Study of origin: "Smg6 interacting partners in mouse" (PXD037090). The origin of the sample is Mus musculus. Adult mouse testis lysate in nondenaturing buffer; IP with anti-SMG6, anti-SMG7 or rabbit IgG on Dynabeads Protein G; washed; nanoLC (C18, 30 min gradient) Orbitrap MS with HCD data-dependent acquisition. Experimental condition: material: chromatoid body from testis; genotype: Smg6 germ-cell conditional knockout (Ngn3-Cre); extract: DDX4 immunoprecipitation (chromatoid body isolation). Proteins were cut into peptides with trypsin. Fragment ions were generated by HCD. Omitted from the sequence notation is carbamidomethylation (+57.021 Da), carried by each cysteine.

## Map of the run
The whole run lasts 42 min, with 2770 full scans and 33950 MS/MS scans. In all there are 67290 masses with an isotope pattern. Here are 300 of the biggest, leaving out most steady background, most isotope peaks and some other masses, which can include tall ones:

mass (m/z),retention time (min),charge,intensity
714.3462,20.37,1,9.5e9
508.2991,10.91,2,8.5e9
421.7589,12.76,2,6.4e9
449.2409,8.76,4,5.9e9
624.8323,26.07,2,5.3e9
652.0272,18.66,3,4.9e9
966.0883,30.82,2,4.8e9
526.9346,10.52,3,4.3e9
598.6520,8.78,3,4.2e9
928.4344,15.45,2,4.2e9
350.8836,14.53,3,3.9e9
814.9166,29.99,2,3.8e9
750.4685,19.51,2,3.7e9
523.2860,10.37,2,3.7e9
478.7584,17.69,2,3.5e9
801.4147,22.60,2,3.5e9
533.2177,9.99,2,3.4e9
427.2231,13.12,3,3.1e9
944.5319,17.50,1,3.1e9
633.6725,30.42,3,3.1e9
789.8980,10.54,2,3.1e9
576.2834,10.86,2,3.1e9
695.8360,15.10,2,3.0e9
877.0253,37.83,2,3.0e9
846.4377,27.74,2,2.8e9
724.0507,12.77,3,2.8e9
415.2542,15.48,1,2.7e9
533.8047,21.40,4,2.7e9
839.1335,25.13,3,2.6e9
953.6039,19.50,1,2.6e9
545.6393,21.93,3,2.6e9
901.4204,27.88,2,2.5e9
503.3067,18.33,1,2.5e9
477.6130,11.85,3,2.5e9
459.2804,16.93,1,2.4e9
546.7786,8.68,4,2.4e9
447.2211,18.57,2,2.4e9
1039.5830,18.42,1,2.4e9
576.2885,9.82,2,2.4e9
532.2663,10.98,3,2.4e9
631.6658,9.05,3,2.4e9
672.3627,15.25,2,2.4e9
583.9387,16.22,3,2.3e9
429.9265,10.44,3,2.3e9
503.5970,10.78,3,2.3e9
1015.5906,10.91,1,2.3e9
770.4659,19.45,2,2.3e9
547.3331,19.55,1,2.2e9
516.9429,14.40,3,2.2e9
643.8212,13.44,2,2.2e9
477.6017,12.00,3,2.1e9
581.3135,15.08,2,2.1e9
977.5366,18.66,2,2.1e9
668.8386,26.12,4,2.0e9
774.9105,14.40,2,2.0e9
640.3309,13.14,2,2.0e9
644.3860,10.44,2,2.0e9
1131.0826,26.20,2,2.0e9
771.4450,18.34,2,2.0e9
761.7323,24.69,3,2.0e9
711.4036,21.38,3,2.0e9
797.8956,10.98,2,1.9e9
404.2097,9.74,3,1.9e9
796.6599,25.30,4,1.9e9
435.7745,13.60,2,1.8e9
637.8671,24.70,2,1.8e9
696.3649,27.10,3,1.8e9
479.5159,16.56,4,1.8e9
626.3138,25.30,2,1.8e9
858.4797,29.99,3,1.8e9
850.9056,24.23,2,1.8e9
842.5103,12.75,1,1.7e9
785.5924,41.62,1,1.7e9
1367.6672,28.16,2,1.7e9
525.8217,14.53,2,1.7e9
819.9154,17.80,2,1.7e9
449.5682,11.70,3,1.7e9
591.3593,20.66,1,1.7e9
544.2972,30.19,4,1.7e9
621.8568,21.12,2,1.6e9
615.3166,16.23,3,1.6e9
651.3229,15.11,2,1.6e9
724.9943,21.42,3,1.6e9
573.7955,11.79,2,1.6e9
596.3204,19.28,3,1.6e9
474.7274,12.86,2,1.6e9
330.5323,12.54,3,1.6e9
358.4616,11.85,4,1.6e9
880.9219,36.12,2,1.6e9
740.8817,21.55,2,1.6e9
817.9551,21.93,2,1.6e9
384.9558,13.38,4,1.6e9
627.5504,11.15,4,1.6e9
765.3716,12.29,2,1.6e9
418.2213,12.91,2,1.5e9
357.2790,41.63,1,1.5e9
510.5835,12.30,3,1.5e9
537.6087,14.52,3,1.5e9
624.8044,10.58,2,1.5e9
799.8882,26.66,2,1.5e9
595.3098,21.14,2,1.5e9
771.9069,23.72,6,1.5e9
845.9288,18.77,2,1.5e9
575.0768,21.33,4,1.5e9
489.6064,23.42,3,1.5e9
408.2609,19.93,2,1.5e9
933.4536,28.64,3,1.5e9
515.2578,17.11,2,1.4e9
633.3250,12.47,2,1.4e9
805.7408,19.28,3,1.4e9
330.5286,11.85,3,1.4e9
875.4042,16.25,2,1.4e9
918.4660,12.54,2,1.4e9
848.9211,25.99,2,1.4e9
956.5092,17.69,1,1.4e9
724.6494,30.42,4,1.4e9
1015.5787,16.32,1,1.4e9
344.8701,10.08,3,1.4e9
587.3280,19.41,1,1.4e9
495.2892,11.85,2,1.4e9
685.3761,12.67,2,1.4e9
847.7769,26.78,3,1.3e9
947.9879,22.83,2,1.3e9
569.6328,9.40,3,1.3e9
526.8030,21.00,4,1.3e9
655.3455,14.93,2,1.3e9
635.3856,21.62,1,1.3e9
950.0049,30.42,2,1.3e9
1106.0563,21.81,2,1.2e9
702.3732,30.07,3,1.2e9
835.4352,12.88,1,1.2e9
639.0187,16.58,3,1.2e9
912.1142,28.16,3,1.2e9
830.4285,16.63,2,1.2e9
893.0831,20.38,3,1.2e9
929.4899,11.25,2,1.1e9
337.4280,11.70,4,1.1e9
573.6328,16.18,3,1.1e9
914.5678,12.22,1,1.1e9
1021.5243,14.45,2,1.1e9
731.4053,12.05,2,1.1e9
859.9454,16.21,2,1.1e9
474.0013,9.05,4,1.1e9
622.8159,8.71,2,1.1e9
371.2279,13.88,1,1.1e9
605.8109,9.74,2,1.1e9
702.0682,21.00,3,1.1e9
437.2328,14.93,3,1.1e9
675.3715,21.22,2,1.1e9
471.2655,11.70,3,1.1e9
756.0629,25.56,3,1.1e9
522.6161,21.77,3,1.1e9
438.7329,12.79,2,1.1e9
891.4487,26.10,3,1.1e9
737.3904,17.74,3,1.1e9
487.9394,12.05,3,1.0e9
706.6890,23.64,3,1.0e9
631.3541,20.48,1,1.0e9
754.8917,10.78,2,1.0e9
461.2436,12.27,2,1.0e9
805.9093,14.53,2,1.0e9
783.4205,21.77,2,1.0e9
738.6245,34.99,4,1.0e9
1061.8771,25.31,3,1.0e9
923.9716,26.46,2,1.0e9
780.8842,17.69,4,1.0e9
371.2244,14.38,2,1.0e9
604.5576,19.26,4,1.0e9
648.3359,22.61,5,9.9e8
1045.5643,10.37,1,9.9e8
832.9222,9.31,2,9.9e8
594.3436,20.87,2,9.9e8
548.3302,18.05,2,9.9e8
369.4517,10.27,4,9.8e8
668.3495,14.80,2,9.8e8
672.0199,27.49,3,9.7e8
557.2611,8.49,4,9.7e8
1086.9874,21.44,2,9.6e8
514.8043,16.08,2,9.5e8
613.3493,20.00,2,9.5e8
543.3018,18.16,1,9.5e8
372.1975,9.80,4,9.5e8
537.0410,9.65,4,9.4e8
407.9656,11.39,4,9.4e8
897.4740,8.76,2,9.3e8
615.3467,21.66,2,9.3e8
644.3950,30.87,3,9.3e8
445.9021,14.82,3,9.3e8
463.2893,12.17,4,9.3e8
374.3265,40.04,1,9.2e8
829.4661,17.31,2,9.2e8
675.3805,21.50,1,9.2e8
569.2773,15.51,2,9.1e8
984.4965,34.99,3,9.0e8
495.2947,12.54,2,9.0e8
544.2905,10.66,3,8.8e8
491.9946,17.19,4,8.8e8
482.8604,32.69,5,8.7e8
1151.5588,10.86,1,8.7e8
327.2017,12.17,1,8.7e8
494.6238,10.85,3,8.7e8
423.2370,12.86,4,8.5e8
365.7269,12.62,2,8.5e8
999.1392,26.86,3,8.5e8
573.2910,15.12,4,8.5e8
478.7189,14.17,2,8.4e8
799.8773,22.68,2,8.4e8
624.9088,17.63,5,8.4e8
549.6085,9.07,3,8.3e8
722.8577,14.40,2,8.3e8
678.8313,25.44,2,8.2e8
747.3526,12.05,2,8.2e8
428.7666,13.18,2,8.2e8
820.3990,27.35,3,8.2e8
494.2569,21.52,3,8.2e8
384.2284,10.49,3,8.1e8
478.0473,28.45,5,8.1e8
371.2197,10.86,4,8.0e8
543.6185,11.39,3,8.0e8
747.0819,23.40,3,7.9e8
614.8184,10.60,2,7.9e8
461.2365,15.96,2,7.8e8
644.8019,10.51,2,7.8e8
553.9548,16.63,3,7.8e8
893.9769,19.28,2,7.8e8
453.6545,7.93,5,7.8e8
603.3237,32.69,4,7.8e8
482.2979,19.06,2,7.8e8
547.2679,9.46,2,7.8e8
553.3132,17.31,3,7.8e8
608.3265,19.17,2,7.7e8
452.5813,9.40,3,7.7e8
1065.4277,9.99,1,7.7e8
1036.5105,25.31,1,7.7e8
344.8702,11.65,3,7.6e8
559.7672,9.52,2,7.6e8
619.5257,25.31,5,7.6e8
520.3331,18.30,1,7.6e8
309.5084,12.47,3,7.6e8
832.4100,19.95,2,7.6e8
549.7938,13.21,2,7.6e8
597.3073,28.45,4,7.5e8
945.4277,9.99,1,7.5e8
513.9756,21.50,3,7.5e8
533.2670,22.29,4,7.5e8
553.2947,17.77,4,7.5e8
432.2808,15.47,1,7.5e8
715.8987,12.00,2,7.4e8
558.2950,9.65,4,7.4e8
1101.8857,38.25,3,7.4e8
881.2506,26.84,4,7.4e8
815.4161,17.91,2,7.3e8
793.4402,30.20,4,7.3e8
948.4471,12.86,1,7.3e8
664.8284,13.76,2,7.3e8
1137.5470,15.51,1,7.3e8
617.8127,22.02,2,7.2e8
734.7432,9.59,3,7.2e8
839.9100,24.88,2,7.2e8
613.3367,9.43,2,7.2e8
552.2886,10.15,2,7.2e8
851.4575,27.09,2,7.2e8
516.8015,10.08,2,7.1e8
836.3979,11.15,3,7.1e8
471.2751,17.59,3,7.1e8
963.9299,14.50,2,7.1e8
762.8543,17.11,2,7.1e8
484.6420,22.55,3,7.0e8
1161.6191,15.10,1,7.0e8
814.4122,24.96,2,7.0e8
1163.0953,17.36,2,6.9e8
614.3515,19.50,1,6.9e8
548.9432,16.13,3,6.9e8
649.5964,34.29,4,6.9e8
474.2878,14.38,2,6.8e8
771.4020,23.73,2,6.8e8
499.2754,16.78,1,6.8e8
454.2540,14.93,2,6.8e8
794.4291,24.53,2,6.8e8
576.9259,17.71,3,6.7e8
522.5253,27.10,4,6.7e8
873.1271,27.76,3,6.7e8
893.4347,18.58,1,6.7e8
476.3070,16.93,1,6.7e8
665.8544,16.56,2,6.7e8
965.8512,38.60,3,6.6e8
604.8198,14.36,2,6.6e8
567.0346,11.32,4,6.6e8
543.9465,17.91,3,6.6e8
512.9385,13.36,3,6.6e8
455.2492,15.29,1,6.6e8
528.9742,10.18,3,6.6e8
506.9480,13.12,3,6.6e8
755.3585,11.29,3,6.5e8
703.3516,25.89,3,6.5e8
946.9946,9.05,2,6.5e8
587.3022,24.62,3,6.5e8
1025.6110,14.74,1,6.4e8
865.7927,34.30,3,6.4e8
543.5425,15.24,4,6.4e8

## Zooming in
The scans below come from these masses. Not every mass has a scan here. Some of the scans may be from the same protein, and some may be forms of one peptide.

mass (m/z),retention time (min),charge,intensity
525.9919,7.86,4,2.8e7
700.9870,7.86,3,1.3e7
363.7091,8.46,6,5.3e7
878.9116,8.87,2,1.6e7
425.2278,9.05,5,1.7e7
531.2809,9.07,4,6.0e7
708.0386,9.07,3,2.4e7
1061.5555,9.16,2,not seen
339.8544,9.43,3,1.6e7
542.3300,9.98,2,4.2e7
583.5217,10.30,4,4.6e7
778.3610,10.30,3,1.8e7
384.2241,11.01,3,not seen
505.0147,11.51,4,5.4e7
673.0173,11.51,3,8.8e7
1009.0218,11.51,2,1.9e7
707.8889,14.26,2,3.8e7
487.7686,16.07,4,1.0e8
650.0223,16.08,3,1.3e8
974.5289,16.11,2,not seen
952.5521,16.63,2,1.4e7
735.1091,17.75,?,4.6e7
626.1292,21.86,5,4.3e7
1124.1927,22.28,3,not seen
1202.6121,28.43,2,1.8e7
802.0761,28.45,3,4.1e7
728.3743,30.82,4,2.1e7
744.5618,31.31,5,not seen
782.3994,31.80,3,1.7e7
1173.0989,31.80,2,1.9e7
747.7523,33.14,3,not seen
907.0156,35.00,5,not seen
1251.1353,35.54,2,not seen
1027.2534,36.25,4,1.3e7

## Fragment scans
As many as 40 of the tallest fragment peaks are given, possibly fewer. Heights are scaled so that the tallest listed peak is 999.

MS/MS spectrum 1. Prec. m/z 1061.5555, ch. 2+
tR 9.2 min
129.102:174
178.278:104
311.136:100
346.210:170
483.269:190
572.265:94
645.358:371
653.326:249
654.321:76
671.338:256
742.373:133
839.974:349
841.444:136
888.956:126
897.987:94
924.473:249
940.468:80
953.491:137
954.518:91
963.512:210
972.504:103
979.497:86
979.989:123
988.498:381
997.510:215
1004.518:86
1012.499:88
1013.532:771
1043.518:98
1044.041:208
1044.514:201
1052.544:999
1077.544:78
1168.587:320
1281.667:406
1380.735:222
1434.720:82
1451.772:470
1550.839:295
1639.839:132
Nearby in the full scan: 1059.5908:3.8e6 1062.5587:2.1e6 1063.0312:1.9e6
Peak identities: [(1052.544, "prec-H2O^2"), (1451.772, "y13"), (1281.667, "y11"), (988.498, "b18^2"), (839.974, "y15^2"), (1168.587, "y10"), (1550.839, "y14"), (671.338, "b6"), (653.326, "b6-H2O"), (924.473, "b17^2"), (1380.735, "y12"), (483.269, "y4"), (129.102, "y1-H2O"), (346.210, "y3"), (953.491, "y8"), (841.444, "b8"), (742.373, "b7"), (1639.839, "b15"), (888.956, "b16^2"), (979.989, "b18-NH3^2"), (311.136, "b3-H2O"), (572.265, "b5"), (954.518, "b9"), (979.497, "b18-H2O^2")]
Rank 1: EAQDKVAVLSQNRAEHAQK, 0.99
From: Acetyl-CoA acetyltransferase, cytosolic (Acat2, Q8CAY6)

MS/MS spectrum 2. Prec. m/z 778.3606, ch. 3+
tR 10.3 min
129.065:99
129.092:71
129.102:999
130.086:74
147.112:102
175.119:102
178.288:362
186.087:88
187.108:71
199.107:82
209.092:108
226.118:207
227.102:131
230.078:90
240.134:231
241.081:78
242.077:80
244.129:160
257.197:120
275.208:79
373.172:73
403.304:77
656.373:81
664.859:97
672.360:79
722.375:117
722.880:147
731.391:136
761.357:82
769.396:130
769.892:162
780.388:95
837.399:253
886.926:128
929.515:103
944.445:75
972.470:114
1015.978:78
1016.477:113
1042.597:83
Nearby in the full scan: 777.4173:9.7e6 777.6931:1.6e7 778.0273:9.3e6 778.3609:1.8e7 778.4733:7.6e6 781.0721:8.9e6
Peak identities: [(129.102, "y1-H2O"), (837.399, "y15^2"), (226.118, "int. GPA"), (722.880, "y13^2 isotope"), (886.926, "y16^2"), (722.375, "y13^2"), (972.470, "y18^2"), (1016.477, "y19^2 isotope"), (147.112, "y1"), (129.065, "b2"), (664.859, "y12^2"), (230.078, "int. GGD"), (186.087, "b3"), (656.373, "y7"), (1015.978, "y19^2"), (130.086, "y1-NH3")]
Rank 1: AGGDSGNVDDDCERVKGPAGNLK at M+2, 0.85
From: Ubiquitin carboxyl-terminal hydrolase 47 (Usp47, Q8BY87)

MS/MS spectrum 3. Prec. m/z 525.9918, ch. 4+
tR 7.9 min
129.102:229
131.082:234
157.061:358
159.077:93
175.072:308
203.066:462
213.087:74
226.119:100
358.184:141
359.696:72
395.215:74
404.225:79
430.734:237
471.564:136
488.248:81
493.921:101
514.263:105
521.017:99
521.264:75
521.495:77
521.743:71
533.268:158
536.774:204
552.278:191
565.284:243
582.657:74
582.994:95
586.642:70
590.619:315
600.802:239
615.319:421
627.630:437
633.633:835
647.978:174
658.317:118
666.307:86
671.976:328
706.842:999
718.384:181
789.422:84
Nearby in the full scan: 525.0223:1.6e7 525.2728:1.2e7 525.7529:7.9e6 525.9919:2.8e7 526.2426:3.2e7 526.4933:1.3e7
Peak identities: [(706.842, "y15^2"), (633.633, "y19^3"), (203.066, "b2"), (671.976, "y20^3"), (590.619, "y18^3"), (175.072, "a2"), (565.284, "y12^2"), (600.802, "y13^2"), (430.734, "y9^2"), (131.082, "int. SA-CO"), (536.774, "y11^2"), (552.278, "y17^3"), (718.384, "y7"), (533.268, "y5"), (358.184, "y11^3"), (471.564, "y15^3"), (658.317, "y14^2"), (514.263, "y16^3"), (226.119, "int. AGP"), (159.077, "int. SA"), (789.422, "y8"), (488.248, "y10^2"), (404.225, "y4"), (395.215, "y8^2"), (213.087, "int. PD"), (359.696, "y7^2")]
Rank 1: SDEDNKPDAGPDAAGKESAAR, 0.99
From: A-kinase anchor protein 12 (Akap12, Q9WTQ5)

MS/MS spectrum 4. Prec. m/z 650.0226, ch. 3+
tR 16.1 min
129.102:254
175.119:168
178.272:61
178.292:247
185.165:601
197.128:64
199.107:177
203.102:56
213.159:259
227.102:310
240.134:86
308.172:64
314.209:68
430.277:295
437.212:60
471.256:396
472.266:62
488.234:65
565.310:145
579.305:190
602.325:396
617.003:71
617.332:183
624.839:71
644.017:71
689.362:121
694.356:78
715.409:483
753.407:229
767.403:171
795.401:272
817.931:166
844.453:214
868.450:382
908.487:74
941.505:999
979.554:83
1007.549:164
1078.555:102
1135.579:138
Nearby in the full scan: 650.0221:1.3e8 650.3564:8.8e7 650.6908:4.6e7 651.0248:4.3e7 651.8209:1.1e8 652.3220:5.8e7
Peak identities: [(941.505, "y9"), (185.165, "a2"), (715.409, "y7"), (471.256, "y9^2"), (602.325, "y6"), (868.450, "y16^2"), (227.102, "int. PE"), (430.277, "y4"), (213.159, "b2"), (753.407, "y14^2"), (844.453, "y8"), (579.305, "y16^3"), (617.332, "b11^2"), (199.107, "int. PE-CO"), (175.119, "y1"), (817.931, "y15^2"), (1007.549, "b9"), (1135.579, "y11"), (689.362, "y13^2"), (1078.555, "y10"), (979.554, "a9"), (624.839, "y12^2"), (617.003, "y17^3"), (644.017, "prec-H2O^3"), (314.209, "b3"), (488.234, "int. TEKE"), (308.172, "int. LGH"), (437.212, "int. ELGH")]
Rank 1: VLTEKELGHPEIGDAIAR, 0.99
From: Farnesyl pyrophosphate synthase (Fdps, Q920E5)

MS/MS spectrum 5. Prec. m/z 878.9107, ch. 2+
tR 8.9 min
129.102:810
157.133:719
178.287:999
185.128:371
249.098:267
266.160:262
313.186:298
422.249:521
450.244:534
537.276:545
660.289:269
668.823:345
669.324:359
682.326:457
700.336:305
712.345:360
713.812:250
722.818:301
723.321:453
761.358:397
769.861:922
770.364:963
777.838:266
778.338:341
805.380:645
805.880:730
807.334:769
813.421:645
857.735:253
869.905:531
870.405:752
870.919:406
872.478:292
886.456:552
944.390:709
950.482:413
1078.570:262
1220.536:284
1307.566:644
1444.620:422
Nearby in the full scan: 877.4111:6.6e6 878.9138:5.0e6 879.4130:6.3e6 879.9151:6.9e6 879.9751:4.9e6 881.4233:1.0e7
Peak identities: [(770.364, "b13^2 isotope"), (769.861, "b13^2"), (807.334, "y7"), (870.405, "prec-H2O^2 isotope"), (805.880, "b14^2 isotope"), (157.133, "a2"), (944.390, "y8"), (805.380, "b14^2"), (813.421, "b7"), (1307.566, "y11"), (537.276, "b5"), (450.244, "b4"), (869.905, "prec-H2O^2"), (422.249, "a4"), (682.326, "b6-H2O"), (723.321, "y12^2 isotope"), (1444.620, "y12"), (950.482, "b8"), (761.358, "b13-NH3^2"), (185.128, "b2"), (712.345, "b12^2"), (669.324, "b11^2 isotope"), (668.823, "b11^2"), (778.338, "y13-NH3^2"), (700.336, "b6"), (722.818, "y12^2"), (313.186, "b3"), (1220.536, "y10"), (777.838, "y13-H2O^2"), (266.160, "int. HK"), (1078.570, "b9"), (713.812, "y12-H2O^2")]
Rank 1: ALQHSYLHKEESDAE, 0.99
From: Cyclin-dependent kinase 4 (Cdk4, P30285)

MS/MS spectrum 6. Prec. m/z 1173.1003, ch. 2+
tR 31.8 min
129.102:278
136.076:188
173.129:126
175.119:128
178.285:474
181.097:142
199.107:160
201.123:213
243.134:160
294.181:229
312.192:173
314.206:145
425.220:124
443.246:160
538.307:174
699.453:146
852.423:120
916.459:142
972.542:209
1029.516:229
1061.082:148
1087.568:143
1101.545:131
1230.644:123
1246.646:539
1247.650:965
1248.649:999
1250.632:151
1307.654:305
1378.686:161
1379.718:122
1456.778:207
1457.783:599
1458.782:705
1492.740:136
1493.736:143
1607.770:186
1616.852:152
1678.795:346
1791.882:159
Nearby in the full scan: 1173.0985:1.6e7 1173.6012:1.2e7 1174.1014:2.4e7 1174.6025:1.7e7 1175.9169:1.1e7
Peak identities: [(1246.646, "y11"), (129.102, "y1-H2O"), (201.123, "b2"), (1456.778, "y13"), (443.246, "b4"), (314.206, "b3"), (173.129, "a2"), (852.423, "y7")]
Rank 1: SLIEQCSAPLPPSIFMELANK, 0.90
From: Farnesyl pyrophosphate synthase (Fdps, Q920E5)

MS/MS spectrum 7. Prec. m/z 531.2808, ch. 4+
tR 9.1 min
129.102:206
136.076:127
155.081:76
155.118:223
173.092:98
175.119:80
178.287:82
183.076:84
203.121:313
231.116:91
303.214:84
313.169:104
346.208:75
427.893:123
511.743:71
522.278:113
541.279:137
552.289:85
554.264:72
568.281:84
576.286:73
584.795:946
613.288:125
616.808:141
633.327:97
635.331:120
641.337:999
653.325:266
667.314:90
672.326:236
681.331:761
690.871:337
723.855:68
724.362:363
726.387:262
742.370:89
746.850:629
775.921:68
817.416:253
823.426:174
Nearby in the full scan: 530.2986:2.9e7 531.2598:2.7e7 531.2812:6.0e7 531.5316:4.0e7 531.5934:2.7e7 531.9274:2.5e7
Peak identities: [(641.337, "y11^2"), (584.795, "y10^2"), (724.362, "b7-H2O"), (690.871, "y12^2"), (653.325, "b6-H2O"), (726.387, "y13^2"), (129.102, "y1-H2O"), (823.426, "b8-H2O"), (541.279, "y9^2"), (427.893, "y11^3"), (173.092, "a2"), (633.327, "b12-H2O^2"), (742.370, "b7"), (183.076, "b2-H2O"), (346.208, "y3"), (576.286, "y10-NH3^2"), (775.921, "y14^2")]
Rank 1: EAQDKVAVLSQNRAEHAQK, 0.90
From: Acetyl-CoA acetyltransferase, cytosolic (Acat2, Q8CAY6)

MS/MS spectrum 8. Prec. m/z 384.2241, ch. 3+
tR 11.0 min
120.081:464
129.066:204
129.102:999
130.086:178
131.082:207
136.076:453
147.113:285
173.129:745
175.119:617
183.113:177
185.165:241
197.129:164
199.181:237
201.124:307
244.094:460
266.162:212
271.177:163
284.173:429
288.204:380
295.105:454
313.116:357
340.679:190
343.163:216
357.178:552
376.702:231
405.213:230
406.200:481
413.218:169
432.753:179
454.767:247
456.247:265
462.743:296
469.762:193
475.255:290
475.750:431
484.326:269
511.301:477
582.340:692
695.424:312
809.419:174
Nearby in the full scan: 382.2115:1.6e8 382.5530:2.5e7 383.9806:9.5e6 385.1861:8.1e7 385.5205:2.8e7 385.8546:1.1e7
Peak identities: [(129.102, "y1-H2O"), (582.340, "y6"), (357.178, "b3"), (511.301, "y5"), (284.173, "y2"), (695.424, "y7"), (201.124, "a2"), (147.113, "y1"), (456.247, "b4"), (343.163, "int. DQV"), (266.162, "y2-H2O"), (130.086, "y1-NH3")]
Rank 1: LDQVIAGAVHK, 0.99
From: Modulator of apoptosis 1 (Moap1, Q9ERH6)

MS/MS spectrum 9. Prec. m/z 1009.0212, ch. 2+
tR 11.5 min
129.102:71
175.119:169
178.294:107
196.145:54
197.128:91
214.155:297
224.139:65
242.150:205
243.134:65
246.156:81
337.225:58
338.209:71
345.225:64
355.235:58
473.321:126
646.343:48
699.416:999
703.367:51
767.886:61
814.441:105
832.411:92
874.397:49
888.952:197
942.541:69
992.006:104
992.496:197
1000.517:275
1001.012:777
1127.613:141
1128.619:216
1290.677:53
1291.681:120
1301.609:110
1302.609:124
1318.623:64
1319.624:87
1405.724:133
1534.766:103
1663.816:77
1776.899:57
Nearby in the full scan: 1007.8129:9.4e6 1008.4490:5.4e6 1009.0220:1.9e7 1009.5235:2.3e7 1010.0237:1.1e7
Peak identities: [(699.416, "y6"), (214.155, "a2"), (1000.517, "prec-NH3^2"), (242.150, "b2"), (175.119, "y1"), (1127.613, "y10"), (473.321, "y4"), (1302.609, "b11-NH3 isotope"), (1301.609, "b11-NH3"), (814.441, "y7"), (1319.624, "b11 isotope"), (246.156, "y2"), (338.209, "b3-NH3"), (942.541, "y8"), (224.139, "b2-H2O"), (243.134, "int. LE"), (1318.623, "b11"), (345.225, "y3"), (337.225, "b3-H2O"), (355.235, "b3"), (1290.677, "y11")]
Rank 1: QILEENYGQKDPEKVAR, 0.99
From: Farnesyl pyrophosphate synthase (Fdps, Q920E5)

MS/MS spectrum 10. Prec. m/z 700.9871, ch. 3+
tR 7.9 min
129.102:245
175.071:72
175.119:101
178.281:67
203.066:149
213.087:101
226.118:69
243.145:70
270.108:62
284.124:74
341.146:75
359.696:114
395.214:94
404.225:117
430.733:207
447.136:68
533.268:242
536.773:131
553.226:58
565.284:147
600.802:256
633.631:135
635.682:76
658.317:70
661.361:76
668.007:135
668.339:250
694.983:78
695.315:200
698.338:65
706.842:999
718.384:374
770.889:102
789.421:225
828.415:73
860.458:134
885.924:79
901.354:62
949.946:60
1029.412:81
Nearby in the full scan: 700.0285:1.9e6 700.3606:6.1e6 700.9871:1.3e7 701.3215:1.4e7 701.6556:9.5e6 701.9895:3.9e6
The same neutral mass as scan 3, at another charge and at about the same time. Recurring here: scan 3's y8^2, y9^2, y11^2, y12^2, y13^2, y14^2, y15^2 and y19^3.
Peak identities: [(706.842, "y15^2"), (718.384, "y7"), (600.802, "y13^2"), (533.268, "y5"), (789.421, "y8"), (430.733, "y9^2"), (695.315, "prec-NH3^3"), (203.066, "b2"), (565.284, "y12^2"), (633.631, "y19^3"), (860.458, "y9"), (536.773, "y11^2"), (404.225, "y4"), (359.696, "y7^2"), (770.889, "y16^2"), (175.119, "y1"), (213.087, "int. PD"), (395.214, "y8^2"), (1029.412, "b10"), (694.983, "prec-H2O^3"), (661.361, "y6"), (341.146, "int. PDAG"), (284.124, "int. PDA"), (175.071, "a2"), (243.145, "int. NK"), (658.317, "y14^2"), (226.118, "int. AGP"), (447.136, "b4"), (270.108, "int. GPD"), (901.354, "b8"), (949.946, "y19^2"), (553.226, "int. PDAGPD")]
Rank 1: SDEDNKPDAGPDAAGKESAAR, 0.99
From: A-kinase anchor protein 12 (Akap12, Q9WTQ5)

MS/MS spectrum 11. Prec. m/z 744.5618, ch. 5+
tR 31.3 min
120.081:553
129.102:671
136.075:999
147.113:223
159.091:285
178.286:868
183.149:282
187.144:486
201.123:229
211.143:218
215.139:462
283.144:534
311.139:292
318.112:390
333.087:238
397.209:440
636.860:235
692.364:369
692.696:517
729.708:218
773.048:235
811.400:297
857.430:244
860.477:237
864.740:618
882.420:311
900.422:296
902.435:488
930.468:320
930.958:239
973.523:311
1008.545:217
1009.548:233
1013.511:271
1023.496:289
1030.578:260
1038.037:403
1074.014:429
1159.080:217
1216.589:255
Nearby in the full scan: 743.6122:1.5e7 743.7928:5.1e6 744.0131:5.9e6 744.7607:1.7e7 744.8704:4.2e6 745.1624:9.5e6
Peak identities: [(136.075, "imm. Y"), (129.102, "y1-H2O"), (864.740, "y23^3"), (120.081, "imm. F"), (902.435, "y24^3"), (187.144, "int. LT-CO"), (215.139, "int. LT"), (397.209, "int. PLAD"), (1074.014, "y19^2"), (318.112, "b3"), (930.468, "y16^2"), (882.420, "b9-H2O"), (811.400, "y22^3"), (900.422, "b9"), (1023.496, "y18^2"), (183.149, "int. PL-CO"), (1013.511, "b10"), (1030.578, "y10"), (1216.589, "y22^2"), (333.087, "int. CDG"), (860.477, "y8"), (773.048, "y21^3"), (201.123, "int. SI"), (147.113, "y1"), (211.143, "int. PL"), (1159.080, "y21^2")]
Rank 1: MGEVPLADSILCDGLTDAFHNYHMGITAENVAKK at M+1, 0.90
From: Acetyl-CoA acetyltransferase, cytosolic (Acat2, Q8CAY6)

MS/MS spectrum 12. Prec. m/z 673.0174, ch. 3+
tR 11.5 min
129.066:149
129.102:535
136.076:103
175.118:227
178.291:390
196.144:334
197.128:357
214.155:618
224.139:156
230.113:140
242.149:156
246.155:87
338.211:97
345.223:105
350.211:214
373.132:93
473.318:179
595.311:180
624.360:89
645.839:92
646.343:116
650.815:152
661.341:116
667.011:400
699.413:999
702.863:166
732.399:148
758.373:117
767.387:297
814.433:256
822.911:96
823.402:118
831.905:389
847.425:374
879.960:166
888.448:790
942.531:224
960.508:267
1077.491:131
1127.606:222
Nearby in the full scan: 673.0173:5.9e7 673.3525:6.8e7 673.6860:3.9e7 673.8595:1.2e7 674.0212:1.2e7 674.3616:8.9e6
Same neutral mass as scan 9, in a different charge state and at about the same time. Shared peaks include that scan's y1, y2, y3, y4, y6, y7, y8 and y10.
Peak identities: [(699.413, "y6"), (888.448, "y15^2"), (214.155, "a2"), (667.011, "prec-H2O^3"), (831.905, "y14^2"), (767.387, "y13^2"), (814.433, "y7"), (175.118, "y1"), (942.531, "y8"), (1127.606, "y10"), (350.211, "y6^2"), (595.311, "b5-H2O"), (473.318, "y4"), (702.863, "y12^2"), (224.139, "b2-H2O"), (242.149, "b2"), (650.815, "b11-H2O^2"), (823.402, "y14-NH3^2"), (758.373, "y13-H2O^2"), (646.343, "y11^2 isotope"), (345.223, "y3"), (136.076, "imm. Y"), (338.211, "b3-NH3"), (822.911, "y14-H2O^2"), (373.132, "int. EEN"), (645.839, "y11^2"), (246.155, "y2")]
Rank 1: QILEENYGQKDPEKVAR, 0.99
From: Farnesyl pyrophosphate synthase (Fdps, Q920E5)

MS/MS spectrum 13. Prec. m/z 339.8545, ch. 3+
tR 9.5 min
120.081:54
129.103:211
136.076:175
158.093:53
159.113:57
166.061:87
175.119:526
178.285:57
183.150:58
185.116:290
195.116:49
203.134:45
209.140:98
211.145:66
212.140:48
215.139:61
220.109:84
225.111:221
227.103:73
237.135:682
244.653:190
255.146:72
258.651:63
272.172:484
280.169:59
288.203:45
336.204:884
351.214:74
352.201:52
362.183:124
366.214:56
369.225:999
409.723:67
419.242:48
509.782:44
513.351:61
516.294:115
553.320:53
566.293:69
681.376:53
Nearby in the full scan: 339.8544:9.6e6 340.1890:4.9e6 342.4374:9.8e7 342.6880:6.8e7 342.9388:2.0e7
Peak identities: [(369.225, "y3"), (336.204, "b3"), (237.135, "b2"), (175.119, "y1"), (272.172, "y2"), (185.116, "y3^2"), (516.294, "b5-H2O"), (209.140, "a2"), (351.214, "y3-H2O"), (255.146, "y2-NH3"), (258.651, "b5-H2O^2"), (158.093, "y1-NH3"), (352.201, "y3-NH3")]
Rank 1: VHVPTDPPR, 0.99
From: F-box/WD repeat-containing protein 9 (Fbxw9, F8VPX2)

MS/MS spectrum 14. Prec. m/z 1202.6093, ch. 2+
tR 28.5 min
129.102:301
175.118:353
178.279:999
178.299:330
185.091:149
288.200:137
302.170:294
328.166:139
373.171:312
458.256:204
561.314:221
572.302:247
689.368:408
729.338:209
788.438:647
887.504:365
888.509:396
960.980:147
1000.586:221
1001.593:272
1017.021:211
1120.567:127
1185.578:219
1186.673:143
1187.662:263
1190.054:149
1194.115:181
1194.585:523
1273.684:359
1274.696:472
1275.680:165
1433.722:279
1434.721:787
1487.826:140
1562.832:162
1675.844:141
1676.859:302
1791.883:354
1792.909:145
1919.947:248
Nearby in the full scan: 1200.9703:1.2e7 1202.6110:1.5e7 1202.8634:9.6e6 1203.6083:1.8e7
Peak identities: [(788.438, "y6"), (1274.696, "y10 isotope"), (689.368, "y5"), (888.509, "y7 isotope"), (887.504, "y7"), (1273.684, "y10"), (175.118, "y1"), (373.171, "b4"), (129.102, "a2"), (1433.722, "y11"), (1001.593, "y8 isotope"), (1000.586, "y8"), (561.314, "y4"), (729.338, "b7"), (1186.673, "y9"), (1675.844, "y13"), (288.200, "y2")]
Rank 1: VGTDIQDNKCSWLVVQCLLR, 0.99
From: Farnesyl pyrophosphate synthase (Fdps, Q920E5)

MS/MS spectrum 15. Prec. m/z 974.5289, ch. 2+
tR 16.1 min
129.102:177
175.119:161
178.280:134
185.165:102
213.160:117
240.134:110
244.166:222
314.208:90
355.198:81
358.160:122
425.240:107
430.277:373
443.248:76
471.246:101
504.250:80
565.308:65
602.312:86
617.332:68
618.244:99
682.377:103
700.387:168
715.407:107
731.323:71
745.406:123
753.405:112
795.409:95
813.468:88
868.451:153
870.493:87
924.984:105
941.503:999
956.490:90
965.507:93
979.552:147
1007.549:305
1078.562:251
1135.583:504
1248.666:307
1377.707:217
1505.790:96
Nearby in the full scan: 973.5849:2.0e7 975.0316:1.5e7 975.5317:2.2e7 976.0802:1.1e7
The same neutral mass as scan 4, in a different charge state and at about the same time. The peaks in common include scan 4's y1, y4, y7, y9, y10, y11, y14^2 and y16^2.
Peak identities: [(941.503, "y9"), (1135.583, "y11"), (430.277, "y4"), (1248.666, "y12"), (1007.549, "b9"), (1078.562, "y10"), (1377.707, "y13"), (700.387, "b6"), (175.119, "y1"), (868.451, "y16^2"), (979.552, "a9"), (213.160, "b2"), (753.405, "y14^2"), (715.407, "y7"), (425.240, "b4-H2O"), (924.984, "y17^2"), (682.377, "b6-H2O"), (185.165, "a2"), (1505.790, "y14"), (795.409, "b15^2"), (314.208, "b3"), (813.468, "b7"), (870.493, "b8"), (443.248, "b4"), (617.332, "b11^2")]
Rank 1: VLTEKELGHPEIGDAIAR, 0.99
From: Farnesyl pyrophosphate synthase (Fdps, Q920E5)

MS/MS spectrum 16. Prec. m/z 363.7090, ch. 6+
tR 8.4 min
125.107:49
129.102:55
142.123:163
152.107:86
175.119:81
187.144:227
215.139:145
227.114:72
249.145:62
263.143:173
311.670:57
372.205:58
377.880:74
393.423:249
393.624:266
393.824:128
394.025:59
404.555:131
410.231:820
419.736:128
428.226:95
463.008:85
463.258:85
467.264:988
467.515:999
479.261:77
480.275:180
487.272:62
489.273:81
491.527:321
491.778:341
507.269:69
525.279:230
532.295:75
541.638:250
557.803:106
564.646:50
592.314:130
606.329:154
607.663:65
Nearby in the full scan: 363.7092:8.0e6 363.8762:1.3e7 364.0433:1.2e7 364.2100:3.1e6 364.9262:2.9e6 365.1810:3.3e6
Peak identities: [(410.231, "y12^3"), (541.638, "y16^3"), (525.279, "int. PSRPS"), (187.144, "a2"), (480.275, "y14^3"), (606.329, "y12-NH3^2"), (215.139, "b2"), (419.736, "y9^2"), (557.803, "y11-NH3^2"), (428.226, "int. SRPS"), (175.119, "y1"), (489.273, "y10-NH3^2"), (377.880, "y11^3")]
Rank 1: LTPSRPSPLPHRPR[Dimethyl]GGGGGPR, 0.25
From: KH domain-containing, RNA-binding, signal transduction-associated protein 1 (Khdrbs1, Q60749), if the peptide is right

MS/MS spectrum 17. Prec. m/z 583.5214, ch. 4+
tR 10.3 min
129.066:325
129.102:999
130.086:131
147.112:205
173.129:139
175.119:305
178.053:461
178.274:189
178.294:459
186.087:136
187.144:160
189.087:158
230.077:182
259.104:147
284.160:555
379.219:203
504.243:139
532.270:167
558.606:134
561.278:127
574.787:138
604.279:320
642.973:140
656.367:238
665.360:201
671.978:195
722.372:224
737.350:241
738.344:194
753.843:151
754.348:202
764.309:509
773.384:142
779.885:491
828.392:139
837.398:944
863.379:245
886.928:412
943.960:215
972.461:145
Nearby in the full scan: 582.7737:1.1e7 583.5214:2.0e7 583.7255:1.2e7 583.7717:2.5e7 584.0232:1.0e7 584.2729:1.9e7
Peak identities: [(129.102, "y1-H2O"), (837.398, "y15^2"), (779.885, "y14^2"), (886.928, "y16^2"), (129.066, "b2"), (656.367, "y7"), (722.372, "y13^2"), (943.960, "y17^2"), (147.112, "y1"), (230.077, "int. GGD"), (259.104, "int. SGN"), (972.461, "y18^2"), (828.392, "y15-H2O^2"), (186.087, "b3"), (558.606, "y15^3"), (130.086, "y1-NH3")]
Rank 1: AGGDSGNVDDDCERVKGPAGNLK, 0.90
From: Ubiquitin carboxyl-terminal hydrolase 47 (Usp47, Q8BY87)

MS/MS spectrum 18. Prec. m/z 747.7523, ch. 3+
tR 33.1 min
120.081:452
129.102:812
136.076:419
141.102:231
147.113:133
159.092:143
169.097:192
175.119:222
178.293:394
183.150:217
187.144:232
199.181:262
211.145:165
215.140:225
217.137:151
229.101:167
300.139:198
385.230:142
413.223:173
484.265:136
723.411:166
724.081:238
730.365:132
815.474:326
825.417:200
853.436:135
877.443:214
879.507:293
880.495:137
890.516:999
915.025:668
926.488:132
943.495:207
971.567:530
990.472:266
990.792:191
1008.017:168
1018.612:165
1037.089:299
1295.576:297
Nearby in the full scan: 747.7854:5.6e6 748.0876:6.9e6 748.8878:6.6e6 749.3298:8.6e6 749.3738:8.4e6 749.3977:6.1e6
Peak identities: [(890.516, "y7"), (915.025, "y16^2"), (971.567, "y17^2"), (136.076, "imm. Y"), (815.474, "y14^2"), (1037.089, "y18^2"), (879.507, "y15^2"), (724.081, "y19^3"), (187.144, "int. TL-CO"), (141.102, "a2"), (215.140, "int. TL"), (175.119, "y1"), (300.139, "b3"), (169.097, "b2"), (413.223, "b4"), (229.101, "int. PM"), (723.411, "y12^2"), (1018.612, "y8"), (385.230, "a4"), (484.265, "b5")]
Rank 1: APMLAQALNEALKPTLQYLR, 0.90
From: Modulator of apoptosis 1 (Moap1, Q9ERH6)

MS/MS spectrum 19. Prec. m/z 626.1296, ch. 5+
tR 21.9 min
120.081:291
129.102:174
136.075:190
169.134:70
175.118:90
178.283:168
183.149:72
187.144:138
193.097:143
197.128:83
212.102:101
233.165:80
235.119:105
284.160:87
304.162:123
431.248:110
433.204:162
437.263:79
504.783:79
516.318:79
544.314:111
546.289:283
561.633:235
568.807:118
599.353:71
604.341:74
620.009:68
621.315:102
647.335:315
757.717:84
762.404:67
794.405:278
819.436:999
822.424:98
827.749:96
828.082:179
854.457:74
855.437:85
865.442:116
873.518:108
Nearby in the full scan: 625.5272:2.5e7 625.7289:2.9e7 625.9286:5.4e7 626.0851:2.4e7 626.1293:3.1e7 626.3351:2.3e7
Peak identities: [(647.335, "y5"), (546.289, "y4"), (136.075, "imm. Y"), (129.102, "y1-H2O"), (822.424, "y22^3"), (762.404, "y13^2")]
Rank 1: MITQTSLTPYIASPVSAYQVAKETRENK, 0.60
From: Isoform 3 of RNA-binding motif, single-stranded-interacting protein 1 (Rbms1, Q91W59-3) (or a close relative), if the peptide is right
Probably co-isolated: GYLLTRDPHLNKDLAFTLEER/4 at m/z 626.08, with y1 175.118, y2 304.162, y3 433.204, y6 794.405, b7 819.436, y7 865.442

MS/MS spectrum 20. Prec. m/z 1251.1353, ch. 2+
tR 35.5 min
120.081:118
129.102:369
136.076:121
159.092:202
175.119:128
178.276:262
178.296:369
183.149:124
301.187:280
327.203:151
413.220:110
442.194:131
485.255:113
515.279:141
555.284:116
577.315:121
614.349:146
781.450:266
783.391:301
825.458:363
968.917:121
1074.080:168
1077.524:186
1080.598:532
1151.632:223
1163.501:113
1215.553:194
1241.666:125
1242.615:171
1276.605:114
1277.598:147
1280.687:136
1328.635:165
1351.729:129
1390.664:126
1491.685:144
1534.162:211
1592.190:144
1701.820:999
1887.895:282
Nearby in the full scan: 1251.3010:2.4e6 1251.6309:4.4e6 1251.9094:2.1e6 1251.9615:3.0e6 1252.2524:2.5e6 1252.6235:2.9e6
Peak identities: [(1701.820, "y14"), (825.458, "y7"), (783.391, "b7-NH3"), (1887.895, "y15"), (159.092, "imm. W"), (1215.553, "y10"), (1242.615, "prec-NH3^2"), (1328.635, "y11"), (327.203, "int. LNV"), (614.349, "b6"), (1491.685, "y12"), (515.279, "b5"), (175.119, "y1"), (136.076, "imm. Y"), (120.081, "imm. F"), (485.255, "y3")]
Rank 1: VSTLNVWPLYICDDGAVIFYR, 0.90
From: Ubiquitin carboxyl-terminal hydrolase 47 (Usp47, Q8BY87)

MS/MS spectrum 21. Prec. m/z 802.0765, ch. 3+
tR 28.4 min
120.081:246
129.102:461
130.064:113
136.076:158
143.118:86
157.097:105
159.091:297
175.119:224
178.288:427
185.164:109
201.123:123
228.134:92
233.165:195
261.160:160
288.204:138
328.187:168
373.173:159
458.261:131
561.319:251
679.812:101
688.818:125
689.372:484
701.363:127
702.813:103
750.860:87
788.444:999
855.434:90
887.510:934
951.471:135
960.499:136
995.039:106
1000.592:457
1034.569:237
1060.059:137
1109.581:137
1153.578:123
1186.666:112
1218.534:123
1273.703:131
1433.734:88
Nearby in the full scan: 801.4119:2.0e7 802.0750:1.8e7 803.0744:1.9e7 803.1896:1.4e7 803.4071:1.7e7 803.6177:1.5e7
The same neutral mass as scan 14, at another charge and at about the same time. Shared peaks include scan 14's y4, y5, y6, y7, y8, y9, y10 and y11.
Peak identities: [(788.444, "y6"), (887.510, "y7"), (689.372, "y5"), (129.102, "a2"), (1000.592, "y8"), (159.091, "imm. W"), (561.319, "y4"), (175.119, "y1"), (373.173, "b4"), (288.204, "y2"), (951.471, "y15-NH3^2"), (1273.703, "y10"), (1218.534, "b11"), (1186.666, "y9"), (157.097, "b2"), (702.813, "b12^2"), (228.134, "int. VQ"), (1433.734, "y11")]
Rank 1: VGTDIQDNKCSWLVVQCLLR, 0.99
From: Farnesyl pyrophosphate synthase (Fdps, Q920E5)

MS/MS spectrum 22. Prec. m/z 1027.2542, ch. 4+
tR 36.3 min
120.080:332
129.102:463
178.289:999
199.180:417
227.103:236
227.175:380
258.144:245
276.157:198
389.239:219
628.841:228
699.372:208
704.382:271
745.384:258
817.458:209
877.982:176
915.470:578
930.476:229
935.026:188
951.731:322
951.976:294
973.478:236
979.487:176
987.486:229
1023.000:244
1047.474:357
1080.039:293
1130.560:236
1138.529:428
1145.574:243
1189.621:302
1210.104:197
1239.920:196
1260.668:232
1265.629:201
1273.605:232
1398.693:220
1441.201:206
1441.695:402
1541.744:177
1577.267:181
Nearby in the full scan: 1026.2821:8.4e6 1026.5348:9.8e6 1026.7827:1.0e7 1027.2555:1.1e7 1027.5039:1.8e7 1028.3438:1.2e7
Peak identities: [(915.470, "y16^2"), (129.102, "y1-H2O"), (120.080, "imm. F"), (704.382, "y6"), (745.384, "int. PENKYL"), (258.144, "y2-H2O"), (1023.000, "prec-NH3^4"), (1130.560, "y20^2"), (1260.668, "y11"), (389.239, "y3"), (817.458, "y7"), (699.372, "y12^2"), (276.157, "y2"), (1239.920, "b32^3"), (1577.267, "y28-H2O^2")]
Rank 1: [Carbamyl]-MEPENKYLPELMAEKDSLDPSFTHAMQLLSVEIEK, 0.35
From: KH domain-containing, RNA-binding, signal transduction-associated protein 1 (Khdrbs1, Q60749), if the peptide is right

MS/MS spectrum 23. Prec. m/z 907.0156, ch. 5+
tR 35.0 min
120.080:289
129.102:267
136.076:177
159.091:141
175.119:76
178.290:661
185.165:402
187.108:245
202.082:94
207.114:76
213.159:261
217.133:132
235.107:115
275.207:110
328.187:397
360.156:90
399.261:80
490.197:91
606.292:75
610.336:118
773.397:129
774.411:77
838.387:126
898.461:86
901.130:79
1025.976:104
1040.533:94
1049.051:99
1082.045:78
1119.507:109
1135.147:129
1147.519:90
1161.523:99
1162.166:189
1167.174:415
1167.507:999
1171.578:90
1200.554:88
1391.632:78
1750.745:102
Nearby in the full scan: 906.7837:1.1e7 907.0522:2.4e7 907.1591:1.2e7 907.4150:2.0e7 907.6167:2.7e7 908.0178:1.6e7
Peak identities: [(1167.507, "y28^3 isotope"), (1167.174, "y28^3"), (185.165, "a2"), (328.187, "b3"), (120.080, "imm. F"), (129.102, "y1-H2O"), (213.159, "b2"), (136.076, "imm. Y"), (159.091, "imm. W"), (773.397, "y6"), (838.387, "y13^2"), (610.336, "y5"), (275.207, "y2"), (1025.976, "y16^2"), (360.156, "int. PFD"), (1147.519, "y9")]
Rank 1: VLDVSNSFAVPFDEDDKDDSVWFLDHDYLENMYGMFKK, 0.60
From: 26S proteasome non-ATPase regulatory subunit 7 (Psmd7, P26516), if the peptide is right

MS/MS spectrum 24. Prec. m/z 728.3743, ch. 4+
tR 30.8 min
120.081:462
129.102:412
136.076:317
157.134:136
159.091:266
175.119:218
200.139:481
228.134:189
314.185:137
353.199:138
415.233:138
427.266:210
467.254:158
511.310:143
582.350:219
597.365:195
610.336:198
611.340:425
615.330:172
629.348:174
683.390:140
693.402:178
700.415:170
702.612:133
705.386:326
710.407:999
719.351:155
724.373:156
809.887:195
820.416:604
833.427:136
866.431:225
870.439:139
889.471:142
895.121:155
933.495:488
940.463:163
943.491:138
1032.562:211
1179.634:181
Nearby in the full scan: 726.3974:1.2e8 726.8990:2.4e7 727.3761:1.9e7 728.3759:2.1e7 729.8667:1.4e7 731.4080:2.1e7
Peak identities: [(820.416, "y7"), (933.495, "y8"), (200.139, "a2"), (120.081, "imm. F"), (705.386, "y6"), (136.076, "imm. Y"), (159.091, "imm. W"), (866.431, "b14^2"), (175.119, "y1"), (1032.562, "y9"), (809.887, "b13^2"), (228.134, "b2"), (1179.634, "y10"), (467.254, "y8^2"), (895.121, "y22^3"), (353.199, "y6^2")]
Rank 1: NLWEHYYKDGQAIIFVIDSSDKLR, 0.90
From: ADP-ribosylation factor-like protein 6 (Arl6, O88848)

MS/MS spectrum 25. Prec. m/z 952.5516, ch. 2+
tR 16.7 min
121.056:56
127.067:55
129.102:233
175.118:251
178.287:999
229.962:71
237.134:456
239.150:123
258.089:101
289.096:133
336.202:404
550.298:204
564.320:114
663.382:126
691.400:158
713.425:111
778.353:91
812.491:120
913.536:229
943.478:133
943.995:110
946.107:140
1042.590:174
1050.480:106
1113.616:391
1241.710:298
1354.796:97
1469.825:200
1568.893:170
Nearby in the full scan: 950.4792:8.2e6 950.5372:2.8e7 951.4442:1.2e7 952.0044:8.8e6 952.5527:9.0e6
Peak identities: [(237.134, "b2"), (336.202, "b3"), (1113.616, "y11"), (1241.710, "y12"), (175.118, "y1"), (913.536, "y9"), (550.298, "b5"), (1469.825, "y14"), (1042.590, "y10"), (1568.893, "y15"), (663.382, "b6"), (812.491, "y8"), (713.425, "y7"), (1354.796, "y13")]
Rank 1: VHVVDLKAETVAAPVTVR, 0.99
From: Ubiquitin carboxyl-terminal hydrolase 47 (Usp47, Q8BY87)

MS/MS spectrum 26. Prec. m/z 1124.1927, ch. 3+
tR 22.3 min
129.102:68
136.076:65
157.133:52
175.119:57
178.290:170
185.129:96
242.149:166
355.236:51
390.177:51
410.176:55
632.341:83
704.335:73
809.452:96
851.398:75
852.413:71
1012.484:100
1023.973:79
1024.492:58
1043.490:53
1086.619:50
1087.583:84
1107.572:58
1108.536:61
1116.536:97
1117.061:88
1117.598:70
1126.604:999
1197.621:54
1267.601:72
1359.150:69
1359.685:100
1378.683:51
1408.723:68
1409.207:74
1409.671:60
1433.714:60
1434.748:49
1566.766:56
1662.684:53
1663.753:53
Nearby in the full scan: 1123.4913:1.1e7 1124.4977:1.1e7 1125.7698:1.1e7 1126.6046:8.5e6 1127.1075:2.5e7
Peak identities: no assignments
Rank 1: not identified

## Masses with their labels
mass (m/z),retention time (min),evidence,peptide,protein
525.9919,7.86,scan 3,SDEDNKPDAGPDAAGKESAAR,Akap12
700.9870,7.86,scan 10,SDEDNKPDAGPDAAGKESAAR,Akap12
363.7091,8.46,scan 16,LTPSRPSPLPHRPR[Dimethyl]GGGGGPR (only a guess),"Khdrbs1, if the peptide is right"
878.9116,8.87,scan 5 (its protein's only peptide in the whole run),ALQHSYLHKEESDAE,Cdk4 (rests on one peptide)
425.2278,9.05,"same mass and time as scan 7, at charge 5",EAQDKVAVLSQNRAEHAQK,Acat2
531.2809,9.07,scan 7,EAQDKVAVLSQNRAEHAQK,Acat2
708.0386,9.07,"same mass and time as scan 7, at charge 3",EAQDKVAVLSQNRAEHAQK,Acat2
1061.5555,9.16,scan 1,EAQDKVAVLSQNRAEHAQK,Acat2
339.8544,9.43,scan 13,VHVPTDPPR,Fbxw9
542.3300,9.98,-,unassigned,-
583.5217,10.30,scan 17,AGGDSGNVDDDCERVKGPAGNLK,Usp47
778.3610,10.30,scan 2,AGGDSGNVDDDCERVKGPAGNLK at M+2,Usp47
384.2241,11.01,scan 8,LDQVIAGAVHK,Moap1
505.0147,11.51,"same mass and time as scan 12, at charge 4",QILEENYGQKDPEKVAR,Fdps
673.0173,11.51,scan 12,QILEENYGQKDPEKVAR,Fdps
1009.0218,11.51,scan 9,QILEENYGQKDPEKVAR,Fdps
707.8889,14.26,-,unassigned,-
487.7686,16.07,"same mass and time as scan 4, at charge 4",VLTEKELGHPEIGDAIAR,Fdps
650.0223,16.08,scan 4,VLTEKELGHPEIGDAIAR,Fdps
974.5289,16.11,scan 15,VLTEKELGHPEIGDAIAR,Fdps
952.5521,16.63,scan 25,VHVVDLKAETVAAPVTVR,Usp47
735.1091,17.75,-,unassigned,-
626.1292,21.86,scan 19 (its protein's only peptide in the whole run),MITQTSLTPYIASPVSAYQVAKETRENK (uncertain),"Rbms1 (or a close relative), if the peptide is right (rests on one peptide)"
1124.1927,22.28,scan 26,unassigned,-
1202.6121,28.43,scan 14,VGTDIQDNKCSWLVVQCLLR,Fdps
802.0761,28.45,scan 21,VGTDIQDNKCSWLVVQCLLR,Fdps
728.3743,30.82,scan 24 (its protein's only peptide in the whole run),NLWEHYYKDGQAIIFVIDSSDKLR,Arl6 (rests on one peptide)
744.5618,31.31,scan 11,MGEVPLADSILCDGLTDAFHNYHMGITAENVAKK at M+1,Acat2
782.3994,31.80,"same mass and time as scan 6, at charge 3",SLIEQCSAPLPPSIFMELANK,Fdps
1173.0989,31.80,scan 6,SLIEQCSAPLPPSIFMELANK,Fdps
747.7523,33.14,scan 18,APMLAQALNEALKPTLQYLR,Moap1
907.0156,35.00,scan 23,VLDVSNSFAVPFDEDDKDDSVWFLDHDYLENMYGMFKK (uncertain),"Psmd7, if the peptide is right"
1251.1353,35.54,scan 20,VSTLNVWPLYICDDGAVIFYR,Usp47
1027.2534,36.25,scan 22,[Carbamyl]-MEPENKYLPELMAEKDSLDPSFTHAMQLLSVEIEK (only a guess),"Khdrbs1, if the peptide is right"

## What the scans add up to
- Scans 1, 7 and 11: 2 peptides of Acetyl-CoA acetyltransferase, cytosolic (Acat2, Q8CAY6). These scans cover residues 137-170 and 176-194 of its 397 residues.
- Scans 2, 17, 20 and 25: 3 peptides of Ubiquitin carboxyl-terminal hydrolase 47 (Usp47, Q8BY87). These scans cover residues 718-735, 845-867 and 1299-1319 of its 1376 residues.
- Scans 4, 6, 9, 12, 14, 15 and 21: 4 peptides of Farnesyl pyrophosphate synthase (Fdps, Q920E5). These scans cover residues 27-44, 258-277, 284-300 and 327-347 of its 353 residues.
- Scans 8 and 18: 2 peptides of Modulator of apoptosis 1 (Moap1, Q9ERH6). These scans cover residues 144-163 and 297-307 of its 352 residues.